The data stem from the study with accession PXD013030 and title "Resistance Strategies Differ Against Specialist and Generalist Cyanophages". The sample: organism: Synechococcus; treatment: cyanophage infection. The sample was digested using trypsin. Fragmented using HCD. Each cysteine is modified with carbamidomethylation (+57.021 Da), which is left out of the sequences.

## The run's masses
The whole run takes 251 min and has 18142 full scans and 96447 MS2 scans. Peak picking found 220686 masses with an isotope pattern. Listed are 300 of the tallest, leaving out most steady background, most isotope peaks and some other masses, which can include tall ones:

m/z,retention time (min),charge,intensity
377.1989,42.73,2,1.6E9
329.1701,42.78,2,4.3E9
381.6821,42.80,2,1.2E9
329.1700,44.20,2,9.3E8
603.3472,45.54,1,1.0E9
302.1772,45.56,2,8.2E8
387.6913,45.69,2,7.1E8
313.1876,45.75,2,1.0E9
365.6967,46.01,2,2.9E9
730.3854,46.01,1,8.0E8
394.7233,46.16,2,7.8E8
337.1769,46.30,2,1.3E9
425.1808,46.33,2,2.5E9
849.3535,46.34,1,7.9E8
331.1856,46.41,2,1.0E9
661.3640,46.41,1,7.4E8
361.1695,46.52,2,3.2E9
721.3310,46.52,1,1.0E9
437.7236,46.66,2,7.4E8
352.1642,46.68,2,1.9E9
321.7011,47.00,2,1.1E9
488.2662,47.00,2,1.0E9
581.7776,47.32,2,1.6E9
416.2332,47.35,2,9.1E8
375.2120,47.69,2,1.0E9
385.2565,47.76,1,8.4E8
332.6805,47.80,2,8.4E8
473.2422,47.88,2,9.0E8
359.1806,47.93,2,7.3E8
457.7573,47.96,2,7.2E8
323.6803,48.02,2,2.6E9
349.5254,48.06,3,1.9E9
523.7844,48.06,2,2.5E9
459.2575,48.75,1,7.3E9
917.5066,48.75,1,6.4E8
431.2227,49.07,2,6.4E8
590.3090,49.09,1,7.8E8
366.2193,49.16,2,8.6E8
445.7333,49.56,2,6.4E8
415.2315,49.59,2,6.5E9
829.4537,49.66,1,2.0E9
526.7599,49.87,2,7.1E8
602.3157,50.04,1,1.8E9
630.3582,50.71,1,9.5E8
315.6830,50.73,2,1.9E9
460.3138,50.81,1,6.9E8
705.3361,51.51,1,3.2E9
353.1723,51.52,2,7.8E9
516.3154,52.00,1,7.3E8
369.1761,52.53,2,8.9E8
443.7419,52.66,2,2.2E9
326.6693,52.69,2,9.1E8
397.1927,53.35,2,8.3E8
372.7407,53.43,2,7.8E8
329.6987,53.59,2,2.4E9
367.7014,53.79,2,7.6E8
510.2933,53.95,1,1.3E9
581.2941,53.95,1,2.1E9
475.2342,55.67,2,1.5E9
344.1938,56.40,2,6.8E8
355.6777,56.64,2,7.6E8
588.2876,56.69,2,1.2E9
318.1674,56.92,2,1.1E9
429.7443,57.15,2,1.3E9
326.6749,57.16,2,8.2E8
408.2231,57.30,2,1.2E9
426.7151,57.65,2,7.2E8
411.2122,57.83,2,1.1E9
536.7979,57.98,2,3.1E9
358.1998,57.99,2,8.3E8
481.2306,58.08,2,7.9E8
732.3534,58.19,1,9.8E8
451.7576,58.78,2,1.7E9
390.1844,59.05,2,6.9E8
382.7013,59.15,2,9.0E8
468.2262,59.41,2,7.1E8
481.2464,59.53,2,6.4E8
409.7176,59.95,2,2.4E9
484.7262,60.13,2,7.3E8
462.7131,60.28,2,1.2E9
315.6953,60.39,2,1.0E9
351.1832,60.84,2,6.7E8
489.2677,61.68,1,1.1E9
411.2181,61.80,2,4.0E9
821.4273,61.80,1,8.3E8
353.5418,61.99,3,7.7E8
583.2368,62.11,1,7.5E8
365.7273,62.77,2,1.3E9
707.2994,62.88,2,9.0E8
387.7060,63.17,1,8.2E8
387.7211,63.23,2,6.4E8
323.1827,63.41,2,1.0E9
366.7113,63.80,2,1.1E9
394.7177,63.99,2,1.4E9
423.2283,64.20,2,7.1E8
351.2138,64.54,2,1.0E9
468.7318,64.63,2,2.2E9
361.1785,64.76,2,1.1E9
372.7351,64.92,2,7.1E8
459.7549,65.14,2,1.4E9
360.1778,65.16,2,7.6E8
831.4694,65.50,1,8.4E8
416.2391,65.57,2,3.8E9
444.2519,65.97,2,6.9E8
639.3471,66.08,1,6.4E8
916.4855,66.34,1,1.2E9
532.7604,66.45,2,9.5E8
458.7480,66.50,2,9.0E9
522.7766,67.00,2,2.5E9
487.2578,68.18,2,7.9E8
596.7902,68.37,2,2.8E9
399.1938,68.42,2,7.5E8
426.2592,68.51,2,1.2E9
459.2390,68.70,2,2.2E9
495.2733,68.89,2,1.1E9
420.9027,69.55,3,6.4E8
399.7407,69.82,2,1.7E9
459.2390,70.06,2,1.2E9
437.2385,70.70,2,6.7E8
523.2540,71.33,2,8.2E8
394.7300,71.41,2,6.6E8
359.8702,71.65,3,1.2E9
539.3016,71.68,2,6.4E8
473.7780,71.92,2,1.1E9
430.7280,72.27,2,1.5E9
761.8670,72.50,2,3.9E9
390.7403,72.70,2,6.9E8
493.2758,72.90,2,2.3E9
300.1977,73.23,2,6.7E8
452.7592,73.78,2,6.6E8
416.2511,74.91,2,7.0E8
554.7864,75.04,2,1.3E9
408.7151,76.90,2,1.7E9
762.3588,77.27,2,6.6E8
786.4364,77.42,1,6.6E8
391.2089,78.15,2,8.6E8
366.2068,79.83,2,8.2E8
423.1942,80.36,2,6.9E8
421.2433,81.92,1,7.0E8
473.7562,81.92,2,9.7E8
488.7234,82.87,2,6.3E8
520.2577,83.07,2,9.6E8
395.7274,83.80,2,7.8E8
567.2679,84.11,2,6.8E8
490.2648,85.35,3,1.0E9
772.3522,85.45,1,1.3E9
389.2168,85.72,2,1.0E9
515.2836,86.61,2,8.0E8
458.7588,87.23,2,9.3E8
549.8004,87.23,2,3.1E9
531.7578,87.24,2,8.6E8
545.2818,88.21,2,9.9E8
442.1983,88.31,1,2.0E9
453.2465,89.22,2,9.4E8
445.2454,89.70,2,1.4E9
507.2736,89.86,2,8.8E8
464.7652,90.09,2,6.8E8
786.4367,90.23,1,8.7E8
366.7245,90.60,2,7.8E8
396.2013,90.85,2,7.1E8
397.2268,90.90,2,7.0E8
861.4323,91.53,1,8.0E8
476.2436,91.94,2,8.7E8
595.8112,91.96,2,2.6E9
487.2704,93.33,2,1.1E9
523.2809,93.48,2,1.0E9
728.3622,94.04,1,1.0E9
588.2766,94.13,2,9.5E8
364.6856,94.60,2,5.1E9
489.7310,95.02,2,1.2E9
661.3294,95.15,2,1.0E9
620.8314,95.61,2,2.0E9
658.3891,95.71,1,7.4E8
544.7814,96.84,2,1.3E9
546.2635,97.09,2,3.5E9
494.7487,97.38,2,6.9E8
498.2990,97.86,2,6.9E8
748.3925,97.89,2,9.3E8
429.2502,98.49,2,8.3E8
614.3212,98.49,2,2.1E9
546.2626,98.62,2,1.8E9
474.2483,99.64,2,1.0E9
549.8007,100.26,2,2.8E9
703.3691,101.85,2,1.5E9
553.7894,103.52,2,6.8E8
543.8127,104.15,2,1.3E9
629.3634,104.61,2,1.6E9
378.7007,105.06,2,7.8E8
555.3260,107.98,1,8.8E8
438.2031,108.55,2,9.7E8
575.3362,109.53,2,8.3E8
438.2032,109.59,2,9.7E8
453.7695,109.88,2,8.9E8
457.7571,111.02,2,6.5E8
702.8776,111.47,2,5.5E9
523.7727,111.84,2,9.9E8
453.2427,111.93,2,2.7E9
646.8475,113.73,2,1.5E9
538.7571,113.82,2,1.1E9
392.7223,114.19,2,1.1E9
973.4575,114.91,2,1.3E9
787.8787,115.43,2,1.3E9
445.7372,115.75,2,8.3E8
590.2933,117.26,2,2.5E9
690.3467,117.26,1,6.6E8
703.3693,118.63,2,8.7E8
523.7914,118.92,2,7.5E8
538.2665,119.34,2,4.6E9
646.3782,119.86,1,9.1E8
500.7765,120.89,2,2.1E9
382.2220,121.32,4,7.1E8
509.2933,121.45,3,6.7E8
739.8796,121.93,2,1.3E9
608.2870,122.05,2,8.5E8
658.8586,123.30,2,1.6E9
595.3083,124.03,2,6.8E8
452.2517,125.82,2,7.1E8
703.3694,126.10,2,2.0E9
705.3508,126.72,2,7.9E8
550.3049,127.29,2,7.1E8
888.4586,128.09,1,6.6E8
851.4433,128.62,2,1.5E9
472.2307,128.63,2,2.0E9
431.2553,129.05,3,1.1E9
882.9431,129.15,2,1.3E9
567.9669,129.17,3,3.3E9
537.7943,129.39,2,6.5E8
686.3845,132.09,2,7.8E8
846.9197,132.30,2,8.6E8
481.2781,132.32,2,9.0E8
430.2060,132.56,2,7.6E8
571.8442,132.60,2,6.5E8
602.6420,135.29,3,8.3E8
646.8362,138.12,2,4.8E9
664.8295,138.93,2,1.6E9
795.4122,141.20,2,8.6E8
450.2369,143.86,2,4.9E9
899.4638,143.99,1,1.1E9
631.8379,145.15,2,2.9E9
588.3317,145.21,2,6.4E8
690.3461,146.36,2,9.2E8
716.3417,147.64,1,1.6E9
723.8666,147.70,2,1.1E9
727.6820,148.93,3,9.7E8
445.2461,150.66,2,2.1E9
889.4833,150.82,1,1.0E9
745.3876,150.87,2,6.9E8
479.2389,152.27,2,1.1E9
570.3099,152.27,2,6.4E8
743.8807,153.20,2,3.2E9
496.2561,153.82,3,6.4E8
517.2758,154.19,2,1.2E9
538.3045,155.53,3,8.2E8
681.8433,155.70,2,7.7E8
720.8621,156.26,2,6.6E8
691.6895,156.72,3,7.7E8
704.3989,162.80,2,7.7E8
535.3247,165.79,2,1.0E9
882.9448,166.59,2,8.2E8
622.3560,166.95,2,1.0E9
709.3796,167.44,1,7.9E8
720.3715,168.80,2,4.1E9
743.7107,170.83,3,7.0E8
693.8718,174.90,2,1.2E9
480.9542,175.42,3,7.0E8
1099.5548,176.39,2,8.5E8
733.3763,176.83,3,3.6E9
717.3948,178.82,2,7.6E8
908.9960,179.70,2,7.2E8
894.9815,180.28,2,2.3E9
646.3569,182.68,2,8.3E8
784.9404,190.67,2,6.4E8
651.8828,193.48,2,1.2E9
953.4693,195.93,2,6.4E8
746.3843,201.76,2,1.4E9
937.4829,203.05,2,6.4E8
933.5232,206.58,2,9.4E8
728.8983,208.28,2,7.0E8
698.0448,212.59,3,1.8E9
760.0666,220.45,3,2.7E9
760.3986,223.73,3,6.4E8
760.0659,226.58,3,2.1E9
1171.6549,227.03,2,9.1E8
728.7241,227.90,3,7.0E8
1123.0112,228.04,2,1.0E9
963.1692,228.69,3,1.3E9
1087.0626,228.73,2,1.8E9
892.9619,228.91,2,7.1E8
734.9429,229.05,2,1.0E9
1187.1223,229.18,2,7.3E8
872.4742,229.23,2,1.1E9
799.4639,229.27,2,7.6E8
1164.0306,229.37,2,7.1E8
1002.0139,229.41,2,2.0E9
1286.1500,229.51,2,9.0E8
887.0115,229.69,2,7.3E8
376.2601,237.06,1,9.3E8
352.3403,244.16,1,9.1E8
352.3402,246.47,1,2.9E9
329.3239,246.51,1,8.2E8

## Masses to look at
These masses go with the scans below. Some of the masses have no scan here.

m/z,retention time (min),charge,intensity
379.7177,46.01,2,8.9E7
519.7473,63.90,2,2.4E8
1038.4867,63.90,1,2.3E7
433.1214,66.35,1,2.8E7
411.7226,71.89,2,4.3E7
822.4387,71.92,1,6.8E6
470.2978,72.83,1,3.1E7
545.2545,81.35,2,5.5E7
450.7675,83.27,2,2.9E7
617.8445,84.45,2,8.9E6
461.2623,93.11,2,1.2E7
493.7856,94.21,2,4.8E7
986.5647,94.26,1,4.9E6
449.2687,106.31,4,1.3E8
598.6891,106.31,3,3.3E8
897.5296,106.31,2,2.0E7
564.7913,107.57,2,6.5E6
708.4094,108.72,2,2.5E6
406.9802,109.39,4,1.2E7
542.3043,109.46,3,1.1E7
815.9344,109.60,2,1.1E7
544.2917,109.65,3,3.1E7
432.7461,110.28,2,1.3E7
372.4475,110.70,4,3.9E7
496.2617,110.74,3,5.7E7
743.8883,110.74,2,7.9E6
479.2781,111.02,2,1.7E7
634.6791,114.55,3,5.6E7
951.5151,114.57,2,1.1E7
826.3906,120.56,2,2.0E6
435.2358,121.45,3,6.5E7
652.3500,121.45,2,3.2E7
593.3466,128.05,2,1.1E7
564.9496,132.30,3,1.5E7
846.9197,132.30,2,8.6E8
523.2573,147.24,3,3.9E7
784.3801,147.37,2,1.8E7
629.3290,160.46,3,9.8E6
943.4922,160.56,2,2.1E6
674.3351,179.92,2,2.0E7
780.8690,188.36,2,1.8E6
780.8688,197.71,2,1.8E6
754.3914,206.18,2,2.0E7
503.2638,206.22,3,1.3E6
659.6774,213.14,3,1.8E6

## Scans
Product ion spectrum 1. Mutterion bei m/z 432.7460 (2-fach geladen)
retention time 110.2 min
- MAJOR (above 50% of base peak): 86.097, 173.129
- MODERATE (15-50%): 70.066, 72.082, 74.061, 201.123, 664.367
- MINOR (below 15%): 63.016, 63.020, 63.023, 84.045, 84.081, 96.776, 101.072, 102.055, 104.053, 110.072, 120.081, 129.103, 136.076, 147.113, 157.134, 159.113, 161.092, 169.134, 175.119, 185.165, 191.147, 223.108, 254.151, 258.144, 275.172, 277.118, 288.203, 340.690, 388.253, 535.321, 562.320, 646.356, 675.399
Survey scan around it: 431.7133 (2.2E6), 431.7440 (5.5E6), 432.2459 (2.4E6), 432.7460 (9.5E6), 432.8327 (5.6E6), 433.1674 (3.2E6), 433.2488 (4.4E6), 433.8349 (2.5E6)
Sequence: TVEFLQK
How sure: very strong
Ion assignments: 173.129 = a2+, 86.097 = L/I immonium, 72.082 = V immonium, 664.367 = y5+, 201.123 = b2+, 74.061 = a1+, 84.045 = E-H2O immonium, 101.072 = Q immonium, 120.081 = F immonium, 102.055 = E immonium, 129.103 = y1-H2O+, 275.172 = y2+, 258.144 = y2-NH3+, 277.118 = EF internal, 84.081 = K-NH3 immonium, 535.321 = y4+, 147.113 = y1+, 388.253 = y3+, 646.356 = y5-H2O+

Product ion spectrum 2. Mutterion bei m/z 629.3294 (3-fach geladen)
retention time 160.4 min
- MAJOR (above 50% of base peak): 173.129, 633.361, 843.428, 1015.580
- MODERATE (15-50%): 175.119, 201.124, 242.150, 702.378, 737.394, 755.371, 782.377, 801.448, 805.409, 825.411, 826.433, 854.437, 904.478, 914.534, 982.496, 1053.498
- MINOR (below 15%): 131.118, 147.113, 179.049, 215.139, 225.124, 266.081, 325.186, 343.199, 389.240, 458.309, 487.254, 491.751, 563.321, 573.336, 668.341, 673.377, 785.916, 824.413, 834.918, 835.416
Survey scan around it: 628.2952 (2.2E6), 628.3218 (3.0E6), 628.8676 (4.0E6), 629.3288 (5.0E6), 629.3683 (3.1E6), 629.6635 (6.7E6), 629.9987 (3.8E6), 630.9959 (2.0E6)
Sequence: SLDDRPAVQVGDPFLEK
How sure: moderate
Close rivals: SIDDRPAVQVGDPFLEK (very weak)
The sequence fits with Ile and with Leu.
Ion assignments for the first candidate: 173.129 = a2+, 633.361 = y5+, 843.428 = y15++, 805.409 = y7+, 854.437 = b8+, 201.124 = b2+, 904.478 = y8+, 982.496 = b9+, 755.371 = b7+, 491.751 = b9++, 785.916 = y14++, 147.113 = y1+, 835.416 = y15-NH3++ M+1, 389.240 = y3+, 834.918 = y15-NH3++, 487.254 = PFLE internal

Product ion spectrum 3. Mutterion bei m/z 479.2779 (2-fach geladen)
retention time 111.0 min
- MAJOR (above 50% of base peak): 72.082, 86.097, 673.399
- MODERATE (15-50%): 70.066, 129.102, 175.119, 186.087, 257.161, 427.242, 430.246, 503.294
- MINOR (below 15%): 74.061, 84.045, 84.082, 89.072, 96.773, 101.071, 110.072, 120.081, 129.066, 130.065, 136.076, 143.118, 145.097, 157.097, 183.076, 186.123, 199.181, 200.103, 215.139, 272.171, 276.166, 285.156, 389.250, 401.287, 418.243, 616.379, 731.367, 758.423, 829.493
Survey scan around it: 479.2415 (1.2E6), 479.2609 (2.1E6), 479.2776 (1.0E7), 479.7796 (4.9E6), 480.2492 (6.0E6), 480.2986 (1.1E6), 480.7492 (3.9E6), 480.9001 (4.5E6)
Sequence: AGGVGLNLTR
How sure: very strong
Ion assignments: 673.399 = y6+, 72.082 = V immonium, 86.097 = L/I immonium, 257.161 = a4+, 129.102 = GV-CO internal, 186.087 = b3+, 503.294 = y4+, 175.119 = y1+, 616.379 = y5+, 129.066 = b2+, 285.156 = b4+, 101.071 = a2+, 829.493 = y8+, 276.166 = y2+, 157.097 = GV internal, 74.061 = T immonium, 215.139 = LT internal, 389.250 = y3+

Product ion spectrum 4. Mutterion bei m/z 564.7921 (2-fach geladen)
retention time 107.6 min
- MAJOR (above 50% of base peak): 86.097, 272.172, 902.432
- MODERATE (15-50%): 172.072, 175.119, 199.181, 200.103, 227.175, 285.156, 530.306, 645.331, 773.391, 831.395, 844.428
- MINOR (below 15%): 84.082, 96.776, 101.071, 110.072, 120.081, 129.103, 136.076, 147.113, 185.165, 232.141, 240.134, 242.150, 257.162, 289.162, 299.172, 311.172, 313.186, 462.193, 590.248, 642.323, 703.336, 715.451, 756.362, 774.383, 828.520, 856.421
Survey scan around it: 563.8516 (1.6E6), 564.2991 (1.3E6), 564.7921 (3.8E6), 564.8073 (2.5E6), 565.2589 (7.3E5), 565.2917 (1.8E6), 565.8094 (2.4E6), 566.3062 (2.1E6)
Sequence: GNLAQDLQNR
How sure: very strong
Ion assignments: 86.097 = L/I immonium, 172.072 = b2+, 773.391 = y6+, 844.428 = y7+, 175.119 = y1+, 200.103 = AQ internal, 645.331 = y5+, 285.156 = b3+, 530.306 = y4+, 257.162 = a3+, 756.362 = y6-NH3+, 313.186 = LAQ internal, 101.071 = Q immonium, 242.150 = LQ internal, 289.162 = y2+, 299.172 = NLA internal

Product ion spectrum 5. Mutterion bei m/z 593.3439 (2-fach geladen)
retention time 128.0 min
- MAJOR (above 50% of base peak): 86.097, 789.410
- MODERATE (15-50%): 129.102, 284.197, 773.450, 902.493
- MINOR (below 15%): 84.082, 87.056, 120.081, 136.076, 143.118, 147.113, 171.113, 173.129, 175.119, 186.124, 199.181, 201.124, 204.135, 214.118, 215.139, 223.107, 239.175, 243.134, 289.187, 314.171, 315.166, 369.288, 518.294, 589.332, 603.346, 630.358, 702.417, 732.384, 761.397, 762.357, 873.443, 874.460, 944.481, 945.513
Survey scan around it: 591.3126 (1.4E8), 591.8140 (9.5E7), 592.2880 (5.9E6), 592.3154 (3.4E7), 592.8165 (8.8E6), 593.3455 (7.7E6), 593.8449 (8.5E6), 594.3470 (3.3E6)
Sequence: LGLIGEGTGVAAK
How sure: very strong
Ion assignments: 86.097 = L/I immonium, 789.410 = y9+, 284.197 = b3+, 902.493 = y10+, 129.102 = y1-H2O+, 84.082 = K-NH3 immonium, 201.124 = y2-NH3+, 603.346 = y7+, 171.113 = b2+, 315.166 = GTGV internal, 732.384 = y8+, 289.187 = y3+, 147.113 = y1+, 143.118 = a2+

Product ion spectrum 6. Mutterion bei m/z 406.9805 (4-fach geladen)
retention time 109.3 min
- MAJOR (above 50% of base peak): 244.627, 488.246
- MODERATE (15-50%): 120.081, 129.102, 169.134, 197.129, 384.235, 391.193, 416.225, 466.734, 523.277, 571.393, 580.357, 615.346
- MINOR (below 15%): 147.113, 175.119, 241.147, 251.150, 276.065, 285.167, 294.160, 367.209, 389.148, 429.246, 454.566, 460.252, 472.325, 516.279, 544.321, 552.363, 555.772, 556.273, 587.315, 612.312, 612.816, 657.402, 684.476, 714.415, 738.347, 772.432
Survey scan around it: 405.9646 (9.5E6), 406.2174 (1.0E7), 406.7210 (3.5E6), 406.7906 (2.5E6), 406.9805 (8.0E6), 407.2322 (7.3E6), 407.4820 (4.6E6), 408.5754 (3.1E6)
Sequence: QRVPVICDLKPSGR
How sure: very strong
Ion assignments: 416.225 = y4+, 384.235 = b3+, 466.734 = y8++, 580.357 = b5+, 523.277 = y9++, 389.148 = ICD internal, 175.119 = y1+, 544.321 = y5+, 772.432 = y7+, 657.402 = y6+, 285.167 = b2+, 552.363 = a5+, 367.209 = b3-NH3+, 241.147 = b4++

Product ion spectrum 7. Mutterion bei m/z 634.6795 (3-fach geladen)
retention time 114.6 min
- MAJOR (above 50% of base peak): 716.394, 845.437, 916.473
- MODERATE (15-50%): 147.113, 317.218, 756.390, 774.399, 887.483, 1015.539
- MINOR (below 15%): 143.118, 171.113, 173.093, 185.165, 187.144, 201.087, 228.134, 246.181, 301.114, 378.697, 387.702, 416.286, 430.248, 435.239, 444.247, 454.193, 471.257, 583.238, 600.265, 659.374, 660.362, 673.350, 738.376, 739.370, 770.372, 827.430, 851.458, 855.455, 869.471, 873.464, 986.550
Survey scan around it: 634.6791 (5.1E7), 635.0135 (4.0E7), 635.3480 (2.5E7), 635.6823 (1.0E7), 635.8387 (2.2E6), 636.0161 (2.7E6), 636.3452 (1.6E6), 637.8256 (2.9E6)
Sequence: INKDTTTIVAEGNEVAVK
How sure: very strong
Ion assignments: 916.473 = y9+, 716.394 = y7+, 845.437 = y8+, 774.399 = b7+, 887.483 = b8+, 1015.539 = y10+, 756.390 = b7-H2O+, 317.218 = y3+, 147.113 = y1+, 869.471 = b8-H2O+, 416.286 = y4+, 378.697 = b7-H2O++, 171.113 = VA internal, 246.181 = y2+, 444.247 = b8++, 435.239 = b8-H2O++, 659.374 = y6+, 201.087 = AE internal, 173.093 = AE-CO internal, 143.118 = VA-CO internal, 827.430 = y8-H2O+, 986.550 = b9+, 301.114 = EGN internal, 471.257 = b4+, 673.350 = b6+, 228.134 = b2+, 387.702 = b7++

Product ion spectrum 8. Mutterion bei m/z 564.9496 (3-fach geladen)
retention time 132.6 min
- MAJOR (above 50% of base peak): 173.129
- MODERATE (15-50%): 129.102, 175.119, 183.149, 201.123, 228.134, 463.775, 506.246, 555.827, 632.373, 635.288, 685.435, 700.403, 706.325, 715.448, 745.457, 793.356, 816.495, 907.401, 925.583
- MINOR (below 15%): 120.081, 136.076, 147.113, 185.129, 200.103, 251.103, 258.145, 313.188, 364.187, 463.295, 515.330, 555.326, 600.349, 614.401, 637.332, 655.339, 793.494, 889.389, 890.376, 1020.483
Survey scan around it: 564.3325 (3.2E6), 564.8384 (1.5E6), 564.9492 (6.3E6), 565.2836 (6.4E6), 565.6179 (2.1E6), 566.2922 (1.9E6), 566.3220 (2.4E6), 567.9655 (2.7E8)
Sequence: SIGSTGGLLNSAETEEK
How sure: very strong
Ion assignments: 173.129 = a2+, 907.401 = y8+, 201.123 = b2+, 793.356 = y7+, 706.325 = y6+, 635.288 = y5+, 506.246 = y4+, 129.102 = y1-H2O+, 228.134 = LN internal, 1020.483 = y9+, 147.113 = y1+, 258.145 = b3+, 890.376 = y8-NH3+, 889.389 = y8-H2O+, 655.339 = b8-H2O+

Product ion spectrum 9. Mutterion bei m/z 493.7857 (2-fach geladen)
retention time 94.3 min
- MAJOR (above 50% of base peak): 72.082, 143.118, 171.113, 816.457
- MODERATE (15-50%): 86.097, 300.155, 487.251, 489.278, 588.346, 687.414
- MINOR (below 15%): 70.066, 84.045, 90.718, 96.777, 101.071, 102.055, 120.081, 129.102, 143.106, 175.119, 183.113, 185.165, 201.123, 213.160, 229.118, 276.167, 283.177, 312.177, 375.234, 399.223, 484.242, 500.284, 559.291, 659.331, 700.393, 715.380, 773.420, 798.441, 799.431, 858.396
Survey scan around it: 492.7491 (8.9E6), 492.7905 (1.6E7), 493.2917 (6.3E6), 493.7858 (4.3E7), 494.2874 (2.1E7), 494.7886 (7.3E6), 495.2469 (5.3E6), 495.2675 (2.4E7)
Sequence: AVEVVNVTR
How sure: very strong
Ion assignments: 143.118 = a2+, 816.457 = y7+, 72.082 = V immonium, 171.113 = b2+, 588.346 = y5+, 687.414 = y6+, 489.278 = y4+, 300.155 = b3+, 175.119 = y1+, 229.118 = VE internal, 201.123 = VT internal, 276.167 = y2+, 798.441 = y7-H2O+, 84.045 = E-H2O immonium, 183.113 = VT-H2O internal, 375.234 = y3+, 102.055 = E immonium, 399.223 = b4+, 799.431 = y7-NH3+

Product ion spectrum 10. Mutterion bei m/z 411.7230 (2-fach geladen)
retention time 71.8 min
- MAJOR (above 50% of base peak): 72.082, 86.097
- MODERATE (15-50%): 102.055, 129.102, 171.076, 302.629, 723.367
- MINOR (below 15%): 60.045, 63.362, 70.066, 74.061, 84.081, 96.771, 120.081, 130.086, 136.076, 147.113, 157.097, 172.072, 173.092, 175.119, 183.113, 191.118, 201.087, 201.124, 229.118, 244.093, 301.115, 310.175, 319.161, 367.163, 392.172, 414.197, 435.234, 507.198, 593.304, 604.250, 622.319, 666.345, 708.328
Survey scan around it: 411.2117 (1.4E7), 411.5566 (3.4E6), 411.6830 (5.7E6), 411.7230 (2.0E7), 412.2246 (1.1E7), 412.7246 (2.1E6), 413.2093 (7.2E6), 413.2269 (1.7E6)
Sequence: VGNELYK
How sure: strong
Ion assignments: 72.082 = V immonium, 86.097 = L/I immonium, 723.367 = y6+, 102.055 = E immonium, 129.102 = a2+, 136.076 = Y immonium, 147.113 = y1+, 310.175 = y2+, 84.081 = K-NH3 immonium, 301.115 = GNE internal, 157.097 = b2+, 130.086 = y1-NH3+, 666.345 = y5+, 414.197 = GNEL internal, 244.093 = NE internal, 172.072 = GN internal

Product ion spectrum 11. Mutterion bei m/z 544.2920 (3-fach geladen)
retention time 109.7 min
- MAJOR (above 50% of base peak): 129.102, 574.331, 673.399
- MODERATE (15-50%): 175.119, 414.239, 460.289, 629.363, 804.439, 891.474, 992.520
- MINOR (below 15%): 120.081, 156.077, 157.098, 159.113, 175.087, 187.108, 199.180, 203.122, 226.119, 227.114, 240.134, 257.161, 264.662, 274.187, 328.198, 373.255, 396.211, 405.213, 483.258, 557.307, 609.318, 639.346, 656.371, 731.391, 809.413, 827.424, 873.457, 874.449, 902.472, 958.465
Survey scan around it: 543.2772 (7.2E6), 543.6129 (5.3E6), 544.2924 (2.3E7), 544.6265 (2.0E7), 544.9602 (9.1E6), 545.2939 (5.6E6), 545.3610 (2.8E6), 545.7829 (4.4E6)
Sequence: GVKEPQTSMVNSVVR
How sure: very strong
Ion assignments: 574.331 = y5+, 673.399 = y6+, 129.102 = a2+, 804.439 = y7+, 460.289 = y4+, 891.474 = y8+, 175.119 = y1+, 992.520 = y9+, 414.239 = b4+, 405.213 = b8-H2O++, 274.187 = y2+, 557.307 = y5-NH3+, 257.161 = y2-NH3+, 226.119 = PQ internal, 809.413 = b8-H2O+, 827.424 = b8+, 874.449 = y8-NH3+, 373.255 = y3+, 609.318 = y11++, 483.258 = KEPQ internal, 873.457 = y8-H2O+, 639.346 = b6+, 159.113 = SV-CO internal, 157.098 = b2+, 958.465 = b9+, 187.108 = SV internal, 328.198 = y6-H2O++, 656.371 = y6-NH3+

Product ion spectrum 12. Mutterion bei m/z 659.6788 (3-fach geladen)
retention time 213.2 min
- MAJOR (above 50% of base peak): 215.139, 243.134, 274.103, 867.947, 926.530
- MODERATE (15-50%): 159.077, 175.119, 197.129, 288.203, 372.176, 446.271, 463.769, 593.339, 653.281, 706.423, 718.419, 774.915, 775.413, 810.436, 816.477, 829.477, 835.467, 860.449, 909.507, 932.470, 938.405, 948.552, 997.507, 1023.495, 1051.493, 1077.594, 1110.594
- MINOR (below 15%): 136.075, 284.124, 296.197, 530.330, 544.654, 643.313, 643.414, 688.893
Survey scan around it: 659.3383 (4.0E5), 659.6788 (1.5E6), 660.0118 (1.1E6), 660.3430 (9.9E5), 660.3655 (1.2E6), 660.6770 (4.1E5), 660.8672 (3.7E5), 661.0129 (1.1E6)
Sequence: IEDAGDTTLLPGELIELR plus a sodium ion in place of a proton (+21.982 Da), site not determined
How sure: weak
Close rivals: IEDAGDTTLLPGELIEIR with a sodium ion in place of a proton (+21.982 Da); the site is not settled (weak)
The sequence fits with Ile and with Leu.
Ion assignments for the first candidate: 867.947 = y16++, 215.139 = a2+, 243.134 = b2+, 926.530 = y8+, 932.470 = y17++, 463.769 = y8++, 810.436 = y15++, 938.405 = b9+, 775.413 = y14++ M+1, 175.119 = y1+, 1051.493 = b10+, 774.915 = y14++, 288.203 = y2+, 829.477 = y7+, 1023.495 = a10+, 909.507 = y8-NH3+, 643.414 = y5+, 530.330 = y4+, 284.124 = PGE internal

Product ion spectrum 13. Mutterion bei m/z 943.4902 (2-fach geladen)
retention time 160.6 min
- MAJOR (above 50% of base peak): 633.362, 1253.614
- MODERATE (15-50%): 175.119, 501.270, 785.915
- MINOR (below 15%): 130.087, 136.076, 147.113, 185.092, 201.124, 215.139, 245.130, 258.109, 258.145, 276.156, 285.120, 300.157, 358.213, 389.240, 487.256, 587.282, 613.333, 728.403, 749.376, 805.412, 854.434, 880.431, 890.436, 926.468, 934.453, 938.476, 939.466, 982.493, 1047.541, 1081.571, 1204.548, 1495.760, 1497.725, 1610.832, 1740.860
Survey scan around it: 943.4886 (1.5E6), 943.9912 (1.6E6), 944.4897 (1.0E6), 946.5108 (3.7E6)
Sequence: SLDDRPAVQVGDPFLEK
How sure: moderate
Close rivals: SIDDRPAVQVGDPFLEK (very weak)
The sequence fits with Ile and with Leu.
Ion assignments for the first candidate: 1253.614 = b12+, 633.362 = y5+, 785.915 = y14++, 276.156 = y2+, 147.113 = y1+, 1610.832 = b15+, 1497.725 = b14+, 389.240 = y3+, 258.145 = y2-H2O+, 728.403 = y13++, 854.434 = b8+, 201.124 = b2+, 1081.571 = b10+, 487.256 = PFLE internal, 982.493 = b9+, 749.376 = b14++, 358.213 = PFL internal, 805.412 = y7+, 587.282 = b5+, 130.087 = y1-NH3+, 245.130 = PF internal

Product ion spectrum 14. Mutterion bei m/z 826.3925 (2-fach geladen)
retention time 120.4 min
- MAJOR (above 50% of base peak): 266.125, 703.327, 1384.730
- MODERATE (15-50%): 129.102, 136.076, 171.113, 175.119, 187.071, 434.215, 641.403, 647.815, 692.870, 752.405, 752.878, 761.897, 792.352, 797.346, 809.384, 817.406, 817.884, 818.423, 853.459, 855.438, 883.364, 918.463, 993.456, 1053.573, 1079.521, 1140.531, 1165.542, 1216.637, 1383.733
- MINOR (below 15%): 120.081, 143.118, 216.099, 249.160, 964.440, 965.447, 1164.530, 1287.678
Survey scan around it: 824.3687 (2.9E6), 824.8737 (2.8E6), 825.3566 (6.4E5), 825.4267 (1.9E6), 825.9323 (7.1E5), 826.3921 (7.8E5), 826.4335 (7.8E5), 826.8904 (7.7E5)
Sequence: DAVDATHSPVFHQVE
How sure: moderate
Ion assignments: 703.327 = b13++, 187.071 = b2+, 817.884 = precursor-NH3++, 1079.521 = y9+, 1140.531 = b11+, 855.438 = y7+, 797.346 = b8+, 993.456 = b10+, 120.081 = F immonium

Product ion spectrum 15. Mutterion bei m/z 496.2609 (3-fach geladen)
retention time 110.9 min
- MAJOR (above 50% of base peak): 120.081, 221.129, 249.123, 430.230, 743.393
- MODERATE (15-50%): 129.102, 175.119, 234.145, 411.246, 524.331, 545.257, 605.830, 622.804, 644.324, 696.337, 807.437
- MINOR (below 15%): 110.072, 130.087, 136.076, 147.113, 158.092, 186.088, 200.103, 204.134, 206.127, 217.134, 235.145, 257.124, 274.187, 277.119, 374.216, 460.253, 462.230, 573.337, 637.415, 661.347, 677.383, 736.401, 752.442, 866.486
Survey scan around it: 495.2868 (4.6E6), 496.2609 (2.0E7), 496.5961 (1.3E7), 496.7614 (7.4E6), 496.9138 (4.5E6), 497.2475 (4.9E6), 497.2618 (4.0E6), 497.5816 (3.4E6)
Sequence: FETDKNDLLHVR
How sure: very strong
Ion assignments: 120.081 = F immonium, 249.123 = a2+, 411.246 = y3+, 175.119 = y1+, 605.830 = y10++, 524.331 = y4+, 866.486 = y7+, 277.119 = b2+, 158.092 = y1-NH3+, 661.347 = y11-H2O++, 206.127 = y3++, 274.187 = y2+, 110.072 = H immonium, 752.442 = y6+, 637.415 = y5+

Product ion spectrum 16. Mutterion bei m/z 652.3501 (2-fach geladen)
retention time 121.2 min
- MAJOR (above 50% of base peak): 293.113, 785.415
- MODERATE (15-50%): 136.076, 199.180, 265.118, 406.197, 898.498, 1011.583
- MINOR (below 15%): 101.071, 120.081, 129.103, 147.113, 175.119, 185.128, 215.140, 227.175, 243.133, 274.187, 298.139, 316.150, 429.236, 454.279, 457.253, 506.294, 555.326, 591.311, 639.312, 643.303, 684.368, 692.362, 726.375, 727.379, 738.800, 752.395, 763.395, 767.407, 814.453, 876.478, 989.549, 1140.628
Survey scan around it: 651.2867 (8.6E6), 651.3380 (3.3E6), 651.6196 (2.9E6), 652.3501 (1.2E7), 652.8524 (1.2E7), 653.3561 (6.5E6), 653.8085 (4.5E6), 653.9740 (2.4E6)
Sequence: YELITETGHLK
How sure: very strong
Ion assignments: 293.113 = b2+, 785.415 = y7+, 265.118 = a2+, 136.076 = Y immonium, 1011.583 = y9+, 898.498 = y8+, 406.197 = b3+, 199.180 = LI-CO internal, 555.326 = y5+, 684.368 = y6+, 227.175 = LI internal, 129.103 = y1-H2O+, 506.294 = y9++, 454.279 = y4+, 147.113 = y1+, 215.140 = IT internal, 767.407 = y7-H2O+, 1140.628 = y10+, 243.133 = EL internal

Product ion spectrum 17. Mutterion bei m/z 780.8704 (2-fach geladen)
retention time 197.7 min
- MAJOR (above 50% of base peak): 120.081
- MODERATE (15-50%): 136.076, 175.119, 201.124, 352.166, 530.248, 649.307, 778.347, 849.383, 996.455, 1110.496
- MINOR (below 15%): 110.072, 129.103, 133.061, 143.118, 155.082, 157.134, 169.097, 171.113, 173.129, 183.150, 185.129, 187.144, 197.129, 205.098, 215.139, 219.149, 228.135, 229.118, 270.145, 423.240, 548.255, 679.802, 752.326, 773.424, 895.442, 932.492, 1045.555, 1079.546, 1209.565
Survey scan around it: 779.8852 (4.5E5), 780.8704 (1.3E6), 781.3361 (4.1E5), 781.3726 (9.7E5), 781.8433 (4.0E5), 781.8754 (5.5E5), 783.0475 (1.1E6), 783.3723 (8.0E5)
Sequence: FGFVNFAETW[Oxidation]NGR
How sure: moderate
Ion assignments: 120.081 = F immonium, 1110.496 = y9+, 849.383 = y7+, 530.248 = y4-H2O+, 352.166 = b3+, 175.119 = y1+, 996.455 = y8+, 778.347 = y6+, 649.307 = y5+, 205.098 = b2+, 548.255 = y4+, 1209.565 = y10+

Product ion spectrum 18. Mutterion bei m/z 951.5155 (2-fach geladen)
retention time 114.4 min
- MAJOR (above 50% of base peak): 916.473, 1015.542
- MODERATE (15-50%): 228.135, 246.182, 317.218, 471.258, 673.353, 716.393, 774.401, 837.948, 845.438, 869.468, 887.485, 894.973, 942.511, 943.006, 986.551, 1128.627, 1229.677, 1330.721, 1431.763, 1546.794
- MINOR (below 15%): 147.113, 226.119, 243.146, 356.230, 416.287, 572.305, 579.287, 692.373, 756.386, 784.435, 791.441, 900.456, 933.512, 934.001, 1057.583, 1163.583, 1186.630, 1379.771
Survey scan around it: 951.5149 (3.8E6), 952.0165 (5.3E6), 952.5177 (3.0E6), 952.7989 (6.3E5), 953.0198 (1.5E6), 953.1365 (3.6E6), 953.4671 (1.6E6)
The same neutral mass as scan 7, in a different charge state and at about the same time. Shared peaks include that scan's y1+, y2+, y3+, y4+, y7+, y8+, y9+ and y10+.
Sequence: INKDTTTIVAEGNEVAVK
How sure: very strong
Ion assignments: 1015.542 = y10+, 916.473 = y9+, 1128.627 = y11+, 1229.677 = y12+, 1546.794 = y15+, 716.393 = y7+, 943.006 = precursor-NH3++, 837.948 = y16++, 471.258 = b4+, 845.438 = y8+, 887.485 = b8+, 1431.763 = y14+, 317.218 = y3+, 1330.721 = y13+, 942.511 = precursor-H2O++, 986.551 = b9+, 869.468 = b8-H2O+, 774.401 = b7+, 228.135 = b2+, 673.353 = b6+, 894.973 = y17++, 246.182 = y2+, 243.146 = NK internal, 147.113 = y1+, 572.305 = b5+, 416.287 = y4+, 756.386 = b7-H2O+, 1186.630 = b11+, 356.230 = b3+, 1057.583 = b10+

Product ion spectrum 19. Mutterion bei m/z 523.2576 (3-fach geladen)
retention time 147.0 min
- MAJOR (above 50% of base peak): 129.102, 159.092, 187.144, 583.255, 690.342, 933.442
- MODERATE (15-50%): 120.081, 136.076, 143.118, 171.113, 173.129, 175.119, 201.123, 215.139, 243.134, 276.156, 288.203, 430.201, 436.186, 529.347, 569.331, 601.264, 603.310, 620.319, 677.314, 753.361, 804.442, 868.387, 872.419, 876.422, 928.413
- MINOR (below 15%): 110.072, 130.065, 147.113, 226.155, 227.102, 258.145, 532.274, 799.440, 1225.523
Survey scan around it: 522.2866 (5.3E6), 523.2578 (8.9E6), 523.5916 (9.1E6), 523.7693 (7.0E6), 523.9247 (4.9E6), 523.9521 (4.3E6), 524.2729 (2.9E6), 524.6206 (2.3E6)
Sequence: TLKPEMDGLFCEK
How sure: very strong
Ion assignments: 583.255 = y4+, 187.144 = a2+, 129.102 = y1-H2O+, 436.186 = y3+, 120.081 = F immonium, 215.139 = b2+, 753.361 = y6+, 868.387 = y7+, 677.314 = y11++, 569.331 = b5+, 872.419 = b8+, 276.156 = y2+, 258.145 = y2-H2O+, 147.113 = y1+, 1225.523 = y10+

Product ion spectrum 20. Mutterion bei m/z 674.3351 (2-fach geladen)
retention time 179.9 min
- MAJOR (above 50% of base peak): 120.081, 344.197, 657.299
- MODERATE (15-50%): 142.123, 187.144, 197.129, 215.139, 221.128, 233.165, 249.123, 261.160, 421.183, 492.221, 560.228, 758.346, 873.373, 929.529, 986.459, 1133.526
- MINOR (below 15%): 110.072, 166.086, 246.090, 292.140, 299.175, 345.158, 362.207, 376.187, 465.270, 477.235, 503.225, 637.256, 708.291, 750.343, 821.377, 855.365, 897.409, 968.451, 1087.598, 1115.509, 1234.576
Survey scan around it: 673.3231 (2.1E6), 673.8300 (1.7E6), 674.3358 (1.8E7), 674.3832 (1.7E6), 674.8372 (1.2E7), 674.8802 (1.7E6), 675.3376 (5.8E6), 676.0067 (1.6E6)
Sequence: ITFLDTPGHEAF
How sure: moderate
Close rivals: LTFLDTPGHEAF (very weak)
The sequence fits with Ile and with Leu.
Ion assignments for the first candidate: 120.081 = F immonium, 657.299 = y6+, 344.197 = b3-H2O+, 233.165 = FL-CO internal, 187.144 = a2+, 215.139 = b2+, 873.373 = y8+, 758.346 = y7+, 197.129 = b2-H2O+, 1133.526 = y10+, 261.160 = FL internal, 986.459 = y9+, 221.128 = TF-CO internal, 492.221 = PGHEA internal, 421.183 = PGHE internal, 249.123 = TF internal, 855.365 = y8-H2O+, 362.207 = b3+, 968.451 = y9-H2O+, 503.225 = y4+, 1234.576 = y11+, 376.187 = FLD internal, 166.086 = y1+, 477.235 = TFLD internal, 110.072 = H immonium, 292.140 = PGH internal, 1115.509 = y10-H2O+

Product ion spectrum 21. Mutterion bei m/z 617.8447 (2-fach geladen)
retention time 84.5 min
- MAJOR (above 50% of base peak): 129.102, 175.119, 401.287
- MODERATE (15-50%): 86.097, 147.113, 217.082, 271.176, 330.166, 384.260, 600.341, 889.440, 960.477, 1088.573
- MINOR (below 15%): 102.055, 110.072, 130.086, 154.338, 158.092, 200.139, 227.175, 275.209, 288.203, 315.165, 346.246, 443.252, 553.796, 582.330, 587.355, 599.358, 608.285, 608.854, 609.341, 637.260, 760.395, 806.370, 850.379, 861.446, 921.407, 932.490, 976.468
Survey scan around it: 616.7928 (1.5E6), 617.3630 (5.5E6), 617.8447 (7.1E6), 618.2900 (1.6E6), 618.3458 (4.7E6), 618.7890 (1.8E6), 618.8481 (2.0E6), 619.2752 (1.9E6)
Sequence: VRDLFEEAKK
How sure: strong
Ion assignments: 129.102 = y1-H2O+, 960.477 = b8+, 147.113 = y1+, 86.097 = L/I immonium, 889.440 = b7+, 1088.573 = b9+, 130.086 = y1-NH3+, 346.246 = y3+, 275.209 = y2+, 760.395 = b6+, 102.055 = E immonium, 861.446 = a7+

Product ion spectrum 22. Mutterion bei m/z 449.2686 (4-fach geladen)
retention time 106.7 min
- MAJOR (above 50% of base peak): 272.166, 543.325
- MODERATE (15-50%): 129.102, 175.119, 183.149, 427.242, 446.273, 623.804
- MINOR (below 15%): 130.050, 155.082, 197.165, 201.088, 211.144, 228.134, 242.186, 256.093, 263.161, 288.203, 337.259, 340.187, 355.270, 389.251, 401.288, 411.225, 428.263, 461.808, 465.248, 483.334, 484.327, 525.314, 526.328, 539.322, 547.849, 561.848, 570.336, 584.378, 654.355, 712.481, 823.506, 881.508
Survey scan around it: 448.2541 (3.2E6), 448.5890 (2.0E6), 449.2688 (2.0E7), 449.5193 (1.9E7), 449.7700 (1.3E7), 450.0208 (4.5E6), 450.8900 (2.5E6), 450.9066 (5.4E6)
Sequence: KLIGATKPLEAEPGTIR
How sure: very strong
Ion assignments: 543.325 = y5+, 272.166 = y5++, 446.273 = y4+, 175.119 = y1+, 183.149 = PL-CO internal, 525.314 = y5-H2O+, 263.161 = y5-H2O++, 389.251 = y3+, 211.144 = PL internal, 561.848 = b11++, 526.328 = b10++, 483.334 = b5+, 155.082 = PG internal, 355.270 = b3+, 428.263 = y4-H2O+, 288.203 = y2+, 340.187 = PLE internal, 411.225 = PLEA internal, 242.186 = b2+, 201.088 = EA internal, 584.378 = b6+, 654.355 = y6-H2O+, 337.259 = b3-H2O+, 461.808 = b9++

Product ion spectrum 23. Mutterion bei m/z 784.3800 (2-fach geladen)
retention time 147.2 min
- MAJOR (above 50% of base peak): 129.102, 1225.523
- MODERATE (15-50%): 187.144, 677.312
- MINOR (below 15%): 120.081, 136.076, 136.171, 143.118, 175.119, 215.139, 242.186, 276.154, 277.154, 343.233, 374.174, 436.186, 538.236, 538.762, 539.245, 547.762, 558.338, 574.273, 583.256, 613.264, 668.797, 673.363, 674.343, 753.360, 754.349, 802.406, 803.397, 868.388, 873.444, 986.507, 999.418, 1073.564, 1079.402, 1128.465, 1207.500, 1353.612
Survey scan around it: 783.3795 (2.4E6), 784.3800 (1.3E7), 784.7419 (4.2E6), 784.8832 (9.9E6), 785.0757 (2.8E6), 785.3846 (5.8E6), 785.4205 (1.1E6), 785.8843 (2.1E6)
The same neutral mass as scan 19, in a different charge state and at about the same time. Shared peaks include scan 19's b2+, y2+, y3+, y4+, y6+, y7+, y10+ and y11++.
Sequence: TLKPEMDGLFCEK
How sure: very strong
Ion assignments: 129.102 = y1-H2O+, 1225.523 = y10+, 677.312 = y11++, 187.144 = a2+, 753.360 = y6+, 613.264 = y10++, 215.139 = b2+, 583.256 = y4+, 436.186 = y3+, 999.418 = y8+, 1353.612 = y11+, 868.388 = y7+, 242.186 = LK internal, 120.081 = F immonium, 1128.465 = y9+, 1207.500 = y10-H2O+, 668.797 = y11-NH3++, 343.233 = b3+, 276.154 = y2+

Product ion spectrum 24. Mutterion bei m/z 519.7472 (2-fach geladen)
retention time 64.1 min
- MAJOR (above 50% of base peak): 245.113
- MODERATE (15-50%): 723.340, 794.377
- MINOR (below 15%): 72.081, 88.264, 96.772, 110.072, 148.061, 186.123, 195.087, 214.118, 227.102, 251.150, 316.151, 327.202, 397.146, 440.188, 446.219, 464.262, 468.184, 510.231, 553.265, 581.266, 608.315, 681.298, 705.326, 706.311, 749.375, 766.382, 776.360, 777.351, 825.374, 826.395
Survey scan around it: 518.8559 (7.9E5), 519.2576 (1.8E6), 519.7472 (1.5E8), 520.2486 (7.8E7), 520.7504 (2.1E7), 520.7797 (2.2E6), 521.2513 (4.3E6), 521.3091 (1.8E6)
Sequence: NVIHGSDAPE
How sure: very strong
Ion assignments: 245.113 = y2+, 794.377 = b8+, 723.340 = b7+, 186.123 = a2+, 464.262 = b4+, 766.382 = a8+, 397.146 = HGSD internal, 110.072 = H immonium, 214.118 = b2+, 227.102 = y2-H2O+, 777.351 = b8-NH3+, 776.360 = b8-H2O+, 608.315 = b6+, 251.150 = IH internal, 72.081 = V immonium, 705.326 = b7-H2O+, 327.202 = b3+, 706.311 = b7-NH3+, 825.374 = y8+, 148.061 = y1+, 316.151 = y3+, 195.087 = HG internal, 446.219 = b9++

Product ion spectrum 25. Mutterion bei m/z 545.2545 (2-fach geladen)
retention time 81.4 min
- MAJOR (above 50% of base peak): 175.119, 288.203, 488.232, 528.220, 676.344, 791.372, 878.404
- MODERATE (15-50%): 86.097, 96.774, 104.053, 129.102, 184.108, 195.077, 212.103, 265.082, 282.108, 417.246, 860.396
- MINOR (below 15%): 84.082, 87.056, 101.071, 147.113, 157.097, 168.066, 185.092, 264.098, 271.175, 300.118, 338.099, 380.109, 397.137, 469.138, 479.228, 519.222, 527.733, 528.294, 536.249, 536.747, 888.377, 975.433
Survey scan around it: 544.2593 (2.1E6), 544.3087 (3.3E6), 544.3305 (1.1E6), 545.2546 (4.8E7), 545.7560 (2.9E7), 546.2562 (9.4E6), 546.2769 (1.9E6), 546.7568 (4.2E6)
Sequence: no reliable match

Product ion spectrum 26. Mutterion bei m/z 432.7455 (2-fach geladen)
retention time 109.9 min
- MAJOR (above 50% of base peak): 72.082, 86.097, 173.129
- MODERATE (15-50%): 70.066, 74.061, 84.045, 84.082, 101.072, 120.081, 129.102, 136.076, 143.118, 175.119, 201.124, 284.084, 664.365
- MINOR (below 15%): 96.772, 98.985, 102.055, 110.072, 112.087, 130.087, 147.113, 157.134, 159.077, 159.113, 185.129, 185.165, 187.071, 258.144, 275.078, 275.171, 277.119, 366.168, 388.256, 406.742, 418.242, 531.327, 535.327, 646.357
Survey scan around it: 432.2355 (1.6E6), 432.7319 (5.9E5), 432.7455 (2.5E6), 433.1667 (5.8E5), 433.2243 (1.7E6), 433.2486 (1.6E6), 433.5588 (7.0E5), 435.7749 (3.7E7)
Same precursor as scan 1 and at about the same time. Shared peaks include scan 1's b2+, y1+, y2+, y3+, y4+ and y5+.
Sequence: TVEFLQK
How sure: very strong
Ion assignments: 86.097 = L/I immonium, 173.129 = a2+, 72.082 = V immonium, 120.081 = F immonium, 74.061 = a1+, 201.124 = b2+, 664.365 = y5+, 129.102 = y1-H2O+, 101.072 = Q immonium, 84.045 = E-H2O immonium, 84.082 = K-NH3 immonium, 102.055 = E immonium, 147.113 = y1+, 275.171 = y2+, 258.144 = y2-NH3+, 130.087 = y1-NH3+, 277.119 = EF internal, 535.327 = y4+, 388.256 = y3+, 646.357 = y5-H2O+

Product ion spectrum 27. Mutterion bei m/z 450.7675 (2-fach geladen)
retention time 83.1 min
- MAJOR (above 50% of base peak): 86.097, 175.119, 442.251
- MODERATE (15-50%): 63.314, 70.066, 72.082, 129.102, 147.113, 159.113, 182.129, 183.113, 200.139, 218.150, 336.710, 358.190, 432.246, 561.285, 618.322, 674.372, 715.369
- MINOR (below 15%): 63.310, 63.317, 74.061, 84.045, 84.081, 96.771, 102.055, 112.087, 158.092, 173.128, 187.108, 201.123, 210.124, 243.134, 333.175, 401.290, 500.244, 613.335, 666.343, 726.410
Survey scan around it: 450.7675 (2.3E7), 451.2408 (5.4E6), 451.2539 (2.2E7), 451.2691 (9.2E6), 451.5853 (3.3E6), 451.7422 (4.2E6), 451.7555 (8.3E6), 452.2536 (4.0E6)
Sequence: IDRDILR
How sure: weak
Close rivals: DIDRLLR (very weak)
The fragments do not clearly separate these candidates.
Ion assignments for the first candidate: 86.097 = L/I immonium, 442.251 = precursor-NH3++, 175.119 = y1+, 336.710 = y5++, 500.244 = b4+, 613.335 = b5+, 726.410 = b6+, 158.092 = y1-NH3+, 112.087 = R-NH3 immonium, 401.290 = y3+, 201.123 = a2+

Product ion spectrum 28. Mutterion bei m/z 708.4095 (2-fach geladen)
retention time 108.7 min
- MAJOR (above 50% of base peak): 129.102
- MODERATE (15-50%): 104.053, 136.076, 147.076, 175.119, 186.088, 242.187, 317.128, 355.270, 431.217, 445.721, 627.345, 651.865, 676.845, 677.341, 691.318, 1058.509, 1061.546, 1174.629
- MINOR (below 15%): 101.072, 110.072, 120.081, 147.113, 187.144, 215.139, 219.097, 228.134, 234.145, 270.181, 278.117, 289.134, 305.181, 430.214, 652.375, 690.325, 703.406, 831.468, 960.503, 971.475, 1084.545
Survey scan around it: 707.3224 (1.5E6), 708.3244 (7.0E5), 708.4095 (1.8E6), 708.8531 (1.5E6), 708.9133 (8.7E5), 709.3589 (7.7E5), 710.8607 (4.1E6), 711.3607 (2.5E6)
Sequence: IKITEQGEVLASK
How sure: very strong
Ion assignments: 129.102 = y1-H2O+, 1174.629 = y11+, 1061.546 = y10+, 651.865 = y12++, 242.187 = b2+, 355.270 = b3+, 234.145 = y2+, 960.503 = y9+, 147.113 = y1+, 101.072 = Q immonium, 831.468 = y8+, 703.406 = y7+, 305.181 = y3+

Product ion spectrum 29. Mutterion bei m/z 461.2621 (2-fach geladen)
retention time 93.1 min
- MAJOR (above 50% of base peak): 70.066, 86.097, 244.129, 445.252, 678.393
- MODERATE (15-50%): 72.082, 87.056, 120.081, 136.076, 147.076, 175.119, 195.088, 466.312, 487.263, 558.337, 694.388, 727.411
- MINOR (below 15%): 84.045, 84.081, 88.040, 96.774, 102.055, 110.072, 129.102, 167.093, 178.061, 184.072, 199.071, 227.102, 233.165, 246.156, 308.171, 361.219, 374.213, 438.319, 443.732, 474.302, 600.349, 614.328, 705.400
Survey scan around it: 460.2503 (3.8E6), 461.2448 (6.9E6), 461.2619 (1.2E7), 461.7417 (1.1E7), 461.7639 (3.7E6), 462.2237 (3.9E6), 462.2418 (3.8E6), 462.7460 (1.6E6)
Sequence: RPVLPDPQ
How sure: weak
Ion assignments: 86.097 = L/I immonium, 244.129 = y2+, 678.393 = b6+, 70.066 = P immonium, 147.076 = y1+, 466.312 = b4+, 72.082 = V immonium, 88.040 = D immonium, 227.102 = y2-NH3+, 84.045 = Q-NH3 immonium, 438.319 = a4+

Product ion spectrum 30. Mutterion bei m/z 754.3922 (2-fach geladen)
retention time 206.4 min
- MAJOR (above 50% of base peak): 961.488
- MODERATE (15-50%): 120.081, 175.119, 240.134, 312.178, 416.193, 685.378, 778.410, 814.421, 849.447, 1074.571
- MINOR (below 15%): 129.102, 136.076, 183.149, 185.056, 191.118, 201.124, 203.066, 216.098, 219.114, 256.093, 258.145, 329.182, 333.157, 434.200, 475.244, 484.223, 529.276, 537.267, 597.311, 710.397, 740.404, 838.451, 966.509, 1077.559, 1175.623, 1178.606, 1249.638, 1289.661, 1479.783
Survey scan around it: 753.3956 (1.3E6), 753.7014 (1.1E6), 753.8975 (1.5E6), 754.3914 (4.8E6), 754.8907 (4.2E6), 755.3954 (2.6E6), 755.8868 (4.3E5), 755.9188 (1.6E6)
Sequence: FANTIFEPIWNR
How sure: very strong
Ion assignments: 961.488 = y7+, 685.378 = y5+, 120.081 = F immonium, 1074.571 = y8+, 416.193 = b4-H2O+, 814.421 = y6+, 175.119 = y1+, 434.200 = b4+, 219.114 = b2+, 1175.623 = y9+, 216.098 = NT internal, 333.157 = b3+, 529.276 = b5-H2O+, 191.118 = a2+, 475.244 = y3+, 329.182 = NTI internal, 1289.661 = y10+

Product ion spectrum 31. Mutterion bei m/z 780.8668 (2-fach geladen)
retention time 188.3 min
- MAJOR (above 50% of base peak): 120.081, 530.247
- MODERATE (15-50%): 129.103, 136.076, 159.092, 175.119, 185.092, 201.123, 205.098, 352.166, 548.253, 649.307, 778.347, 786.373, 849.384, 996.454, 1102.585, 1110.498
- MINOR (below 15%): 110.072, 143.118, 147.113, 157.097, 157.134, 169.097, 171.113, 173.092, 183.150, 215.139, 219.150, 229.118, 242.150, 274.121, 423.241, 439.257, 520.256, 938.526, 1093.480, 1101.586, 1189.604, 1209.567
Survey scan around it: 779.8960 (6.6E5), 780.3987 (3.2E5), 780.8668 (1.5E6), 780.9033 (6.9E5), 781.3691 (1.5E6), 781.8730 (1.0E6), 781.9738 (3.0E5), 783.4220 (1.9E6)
Sequence: FGFVNFAETW[Oxidation]NGR
How sure: moderate
Ion assignments: 120.081 = F immonium, 530.247 = y4-H2O+, 1110.498 = y9+, 849.384 = y7+, 352.166 = b3+, 175.119 = y1+, 996.454 = y8+, 778.347 = y6+, 159.092 = W immonium, 649.307 = y5+, 548.253 = y4+, 205.098 = b2+, 1209.567 = y10+, 1093.480 = y9-NH3+

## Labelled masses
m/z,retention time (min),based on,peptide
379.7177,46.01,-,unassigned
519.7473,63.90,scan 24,NVIHGSDAPE
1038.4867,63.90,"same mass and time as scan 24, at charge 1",NVIHGSDAPE
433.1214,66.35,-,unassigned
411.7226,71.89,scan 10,VGNELYK
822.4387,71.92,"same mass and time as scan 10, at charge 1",VGNELYK
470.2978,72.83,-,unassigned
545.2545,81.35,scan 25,unassigned
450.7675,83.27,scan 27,IDRDILR (only a guess)
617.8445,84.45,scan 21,VRDLFEEAKK
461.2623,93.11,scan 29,RPVLPDPQ (only a guess)
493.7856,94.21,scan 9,AVEVVNVTR
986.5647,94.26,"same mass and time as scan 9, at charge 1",AVEVVNVTR
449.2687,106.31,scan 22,KLIGATKPLEAEPGTIR
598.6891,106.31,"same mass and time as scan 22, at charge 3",KLIGATKPLEAEPGTIR
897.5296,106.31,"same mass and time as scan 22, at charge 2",KLIGATKPLEAEPGTIR
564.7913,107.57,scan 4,GNLAQDLQNR
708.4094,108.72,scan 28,IKITEQGEVLASK
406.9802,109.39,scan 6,QRVPVICDLKPSGR
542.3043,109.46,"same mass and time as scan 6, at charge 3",QRVPVICDLKPSGR
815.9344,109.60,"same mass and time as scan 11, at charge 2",GVKEPQTSMVNSVVR
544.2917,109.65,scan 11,GVKEPQTSMVNSVVR
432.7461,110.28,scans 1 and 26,TVEFLQK
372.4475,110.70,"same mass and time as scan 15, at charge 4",FETDKNDLLHVR
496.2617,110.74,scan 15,FETDKNDLLHVR
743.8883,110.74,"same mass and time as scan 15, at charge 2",FETDKNDLLHVR
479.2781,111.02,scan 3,AGGVGLNLTR
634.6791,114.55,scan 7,INKDTTTIVAEGNEVAVK
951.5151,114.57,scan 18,INKDTTTIVAEGNEVAVK
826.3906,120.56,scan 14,DAVDATHSPVFHQVE (uncertain)
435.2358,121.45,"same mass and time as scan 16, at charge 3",YELITETGHLK
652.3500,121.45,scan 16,YELITETGHLK
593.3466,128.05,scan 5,LGLIGEGTGVAAK
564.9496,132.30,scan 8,SIGSTGGLLNSAETEEK
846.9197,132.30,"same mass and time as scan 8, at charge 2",SIGSTGGLLNSAETEEK
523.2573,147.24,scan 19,TLKPEMDGLFCEK
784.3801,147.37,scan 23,TLKPEMDGLFCEK
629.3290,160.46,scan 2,SLDDRPAVQVGDPFLEK (I or L uncertain)
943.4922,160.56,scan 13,SLDDRPAVQVGDPFLEK (I or L uncertain)
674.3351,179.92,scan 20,ITFLDTPGHEAF (I or L uncertain)
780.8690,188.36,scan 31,FGFVNFAETW[Oxidation]NGR (uncertain)
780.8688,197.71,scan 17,FGFVNFAETW[Oxidation]NGR (uncertain)
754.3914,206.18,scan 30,FANTIFEPIWNR
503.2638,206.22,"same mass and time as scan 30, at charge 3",FANTIFEPIWNR
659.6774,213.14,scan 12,"IEDAGDTTLLPGELIELR plus a sodium ion in place of a proton (+21.982 Da), site not determined (I or L uncertain)"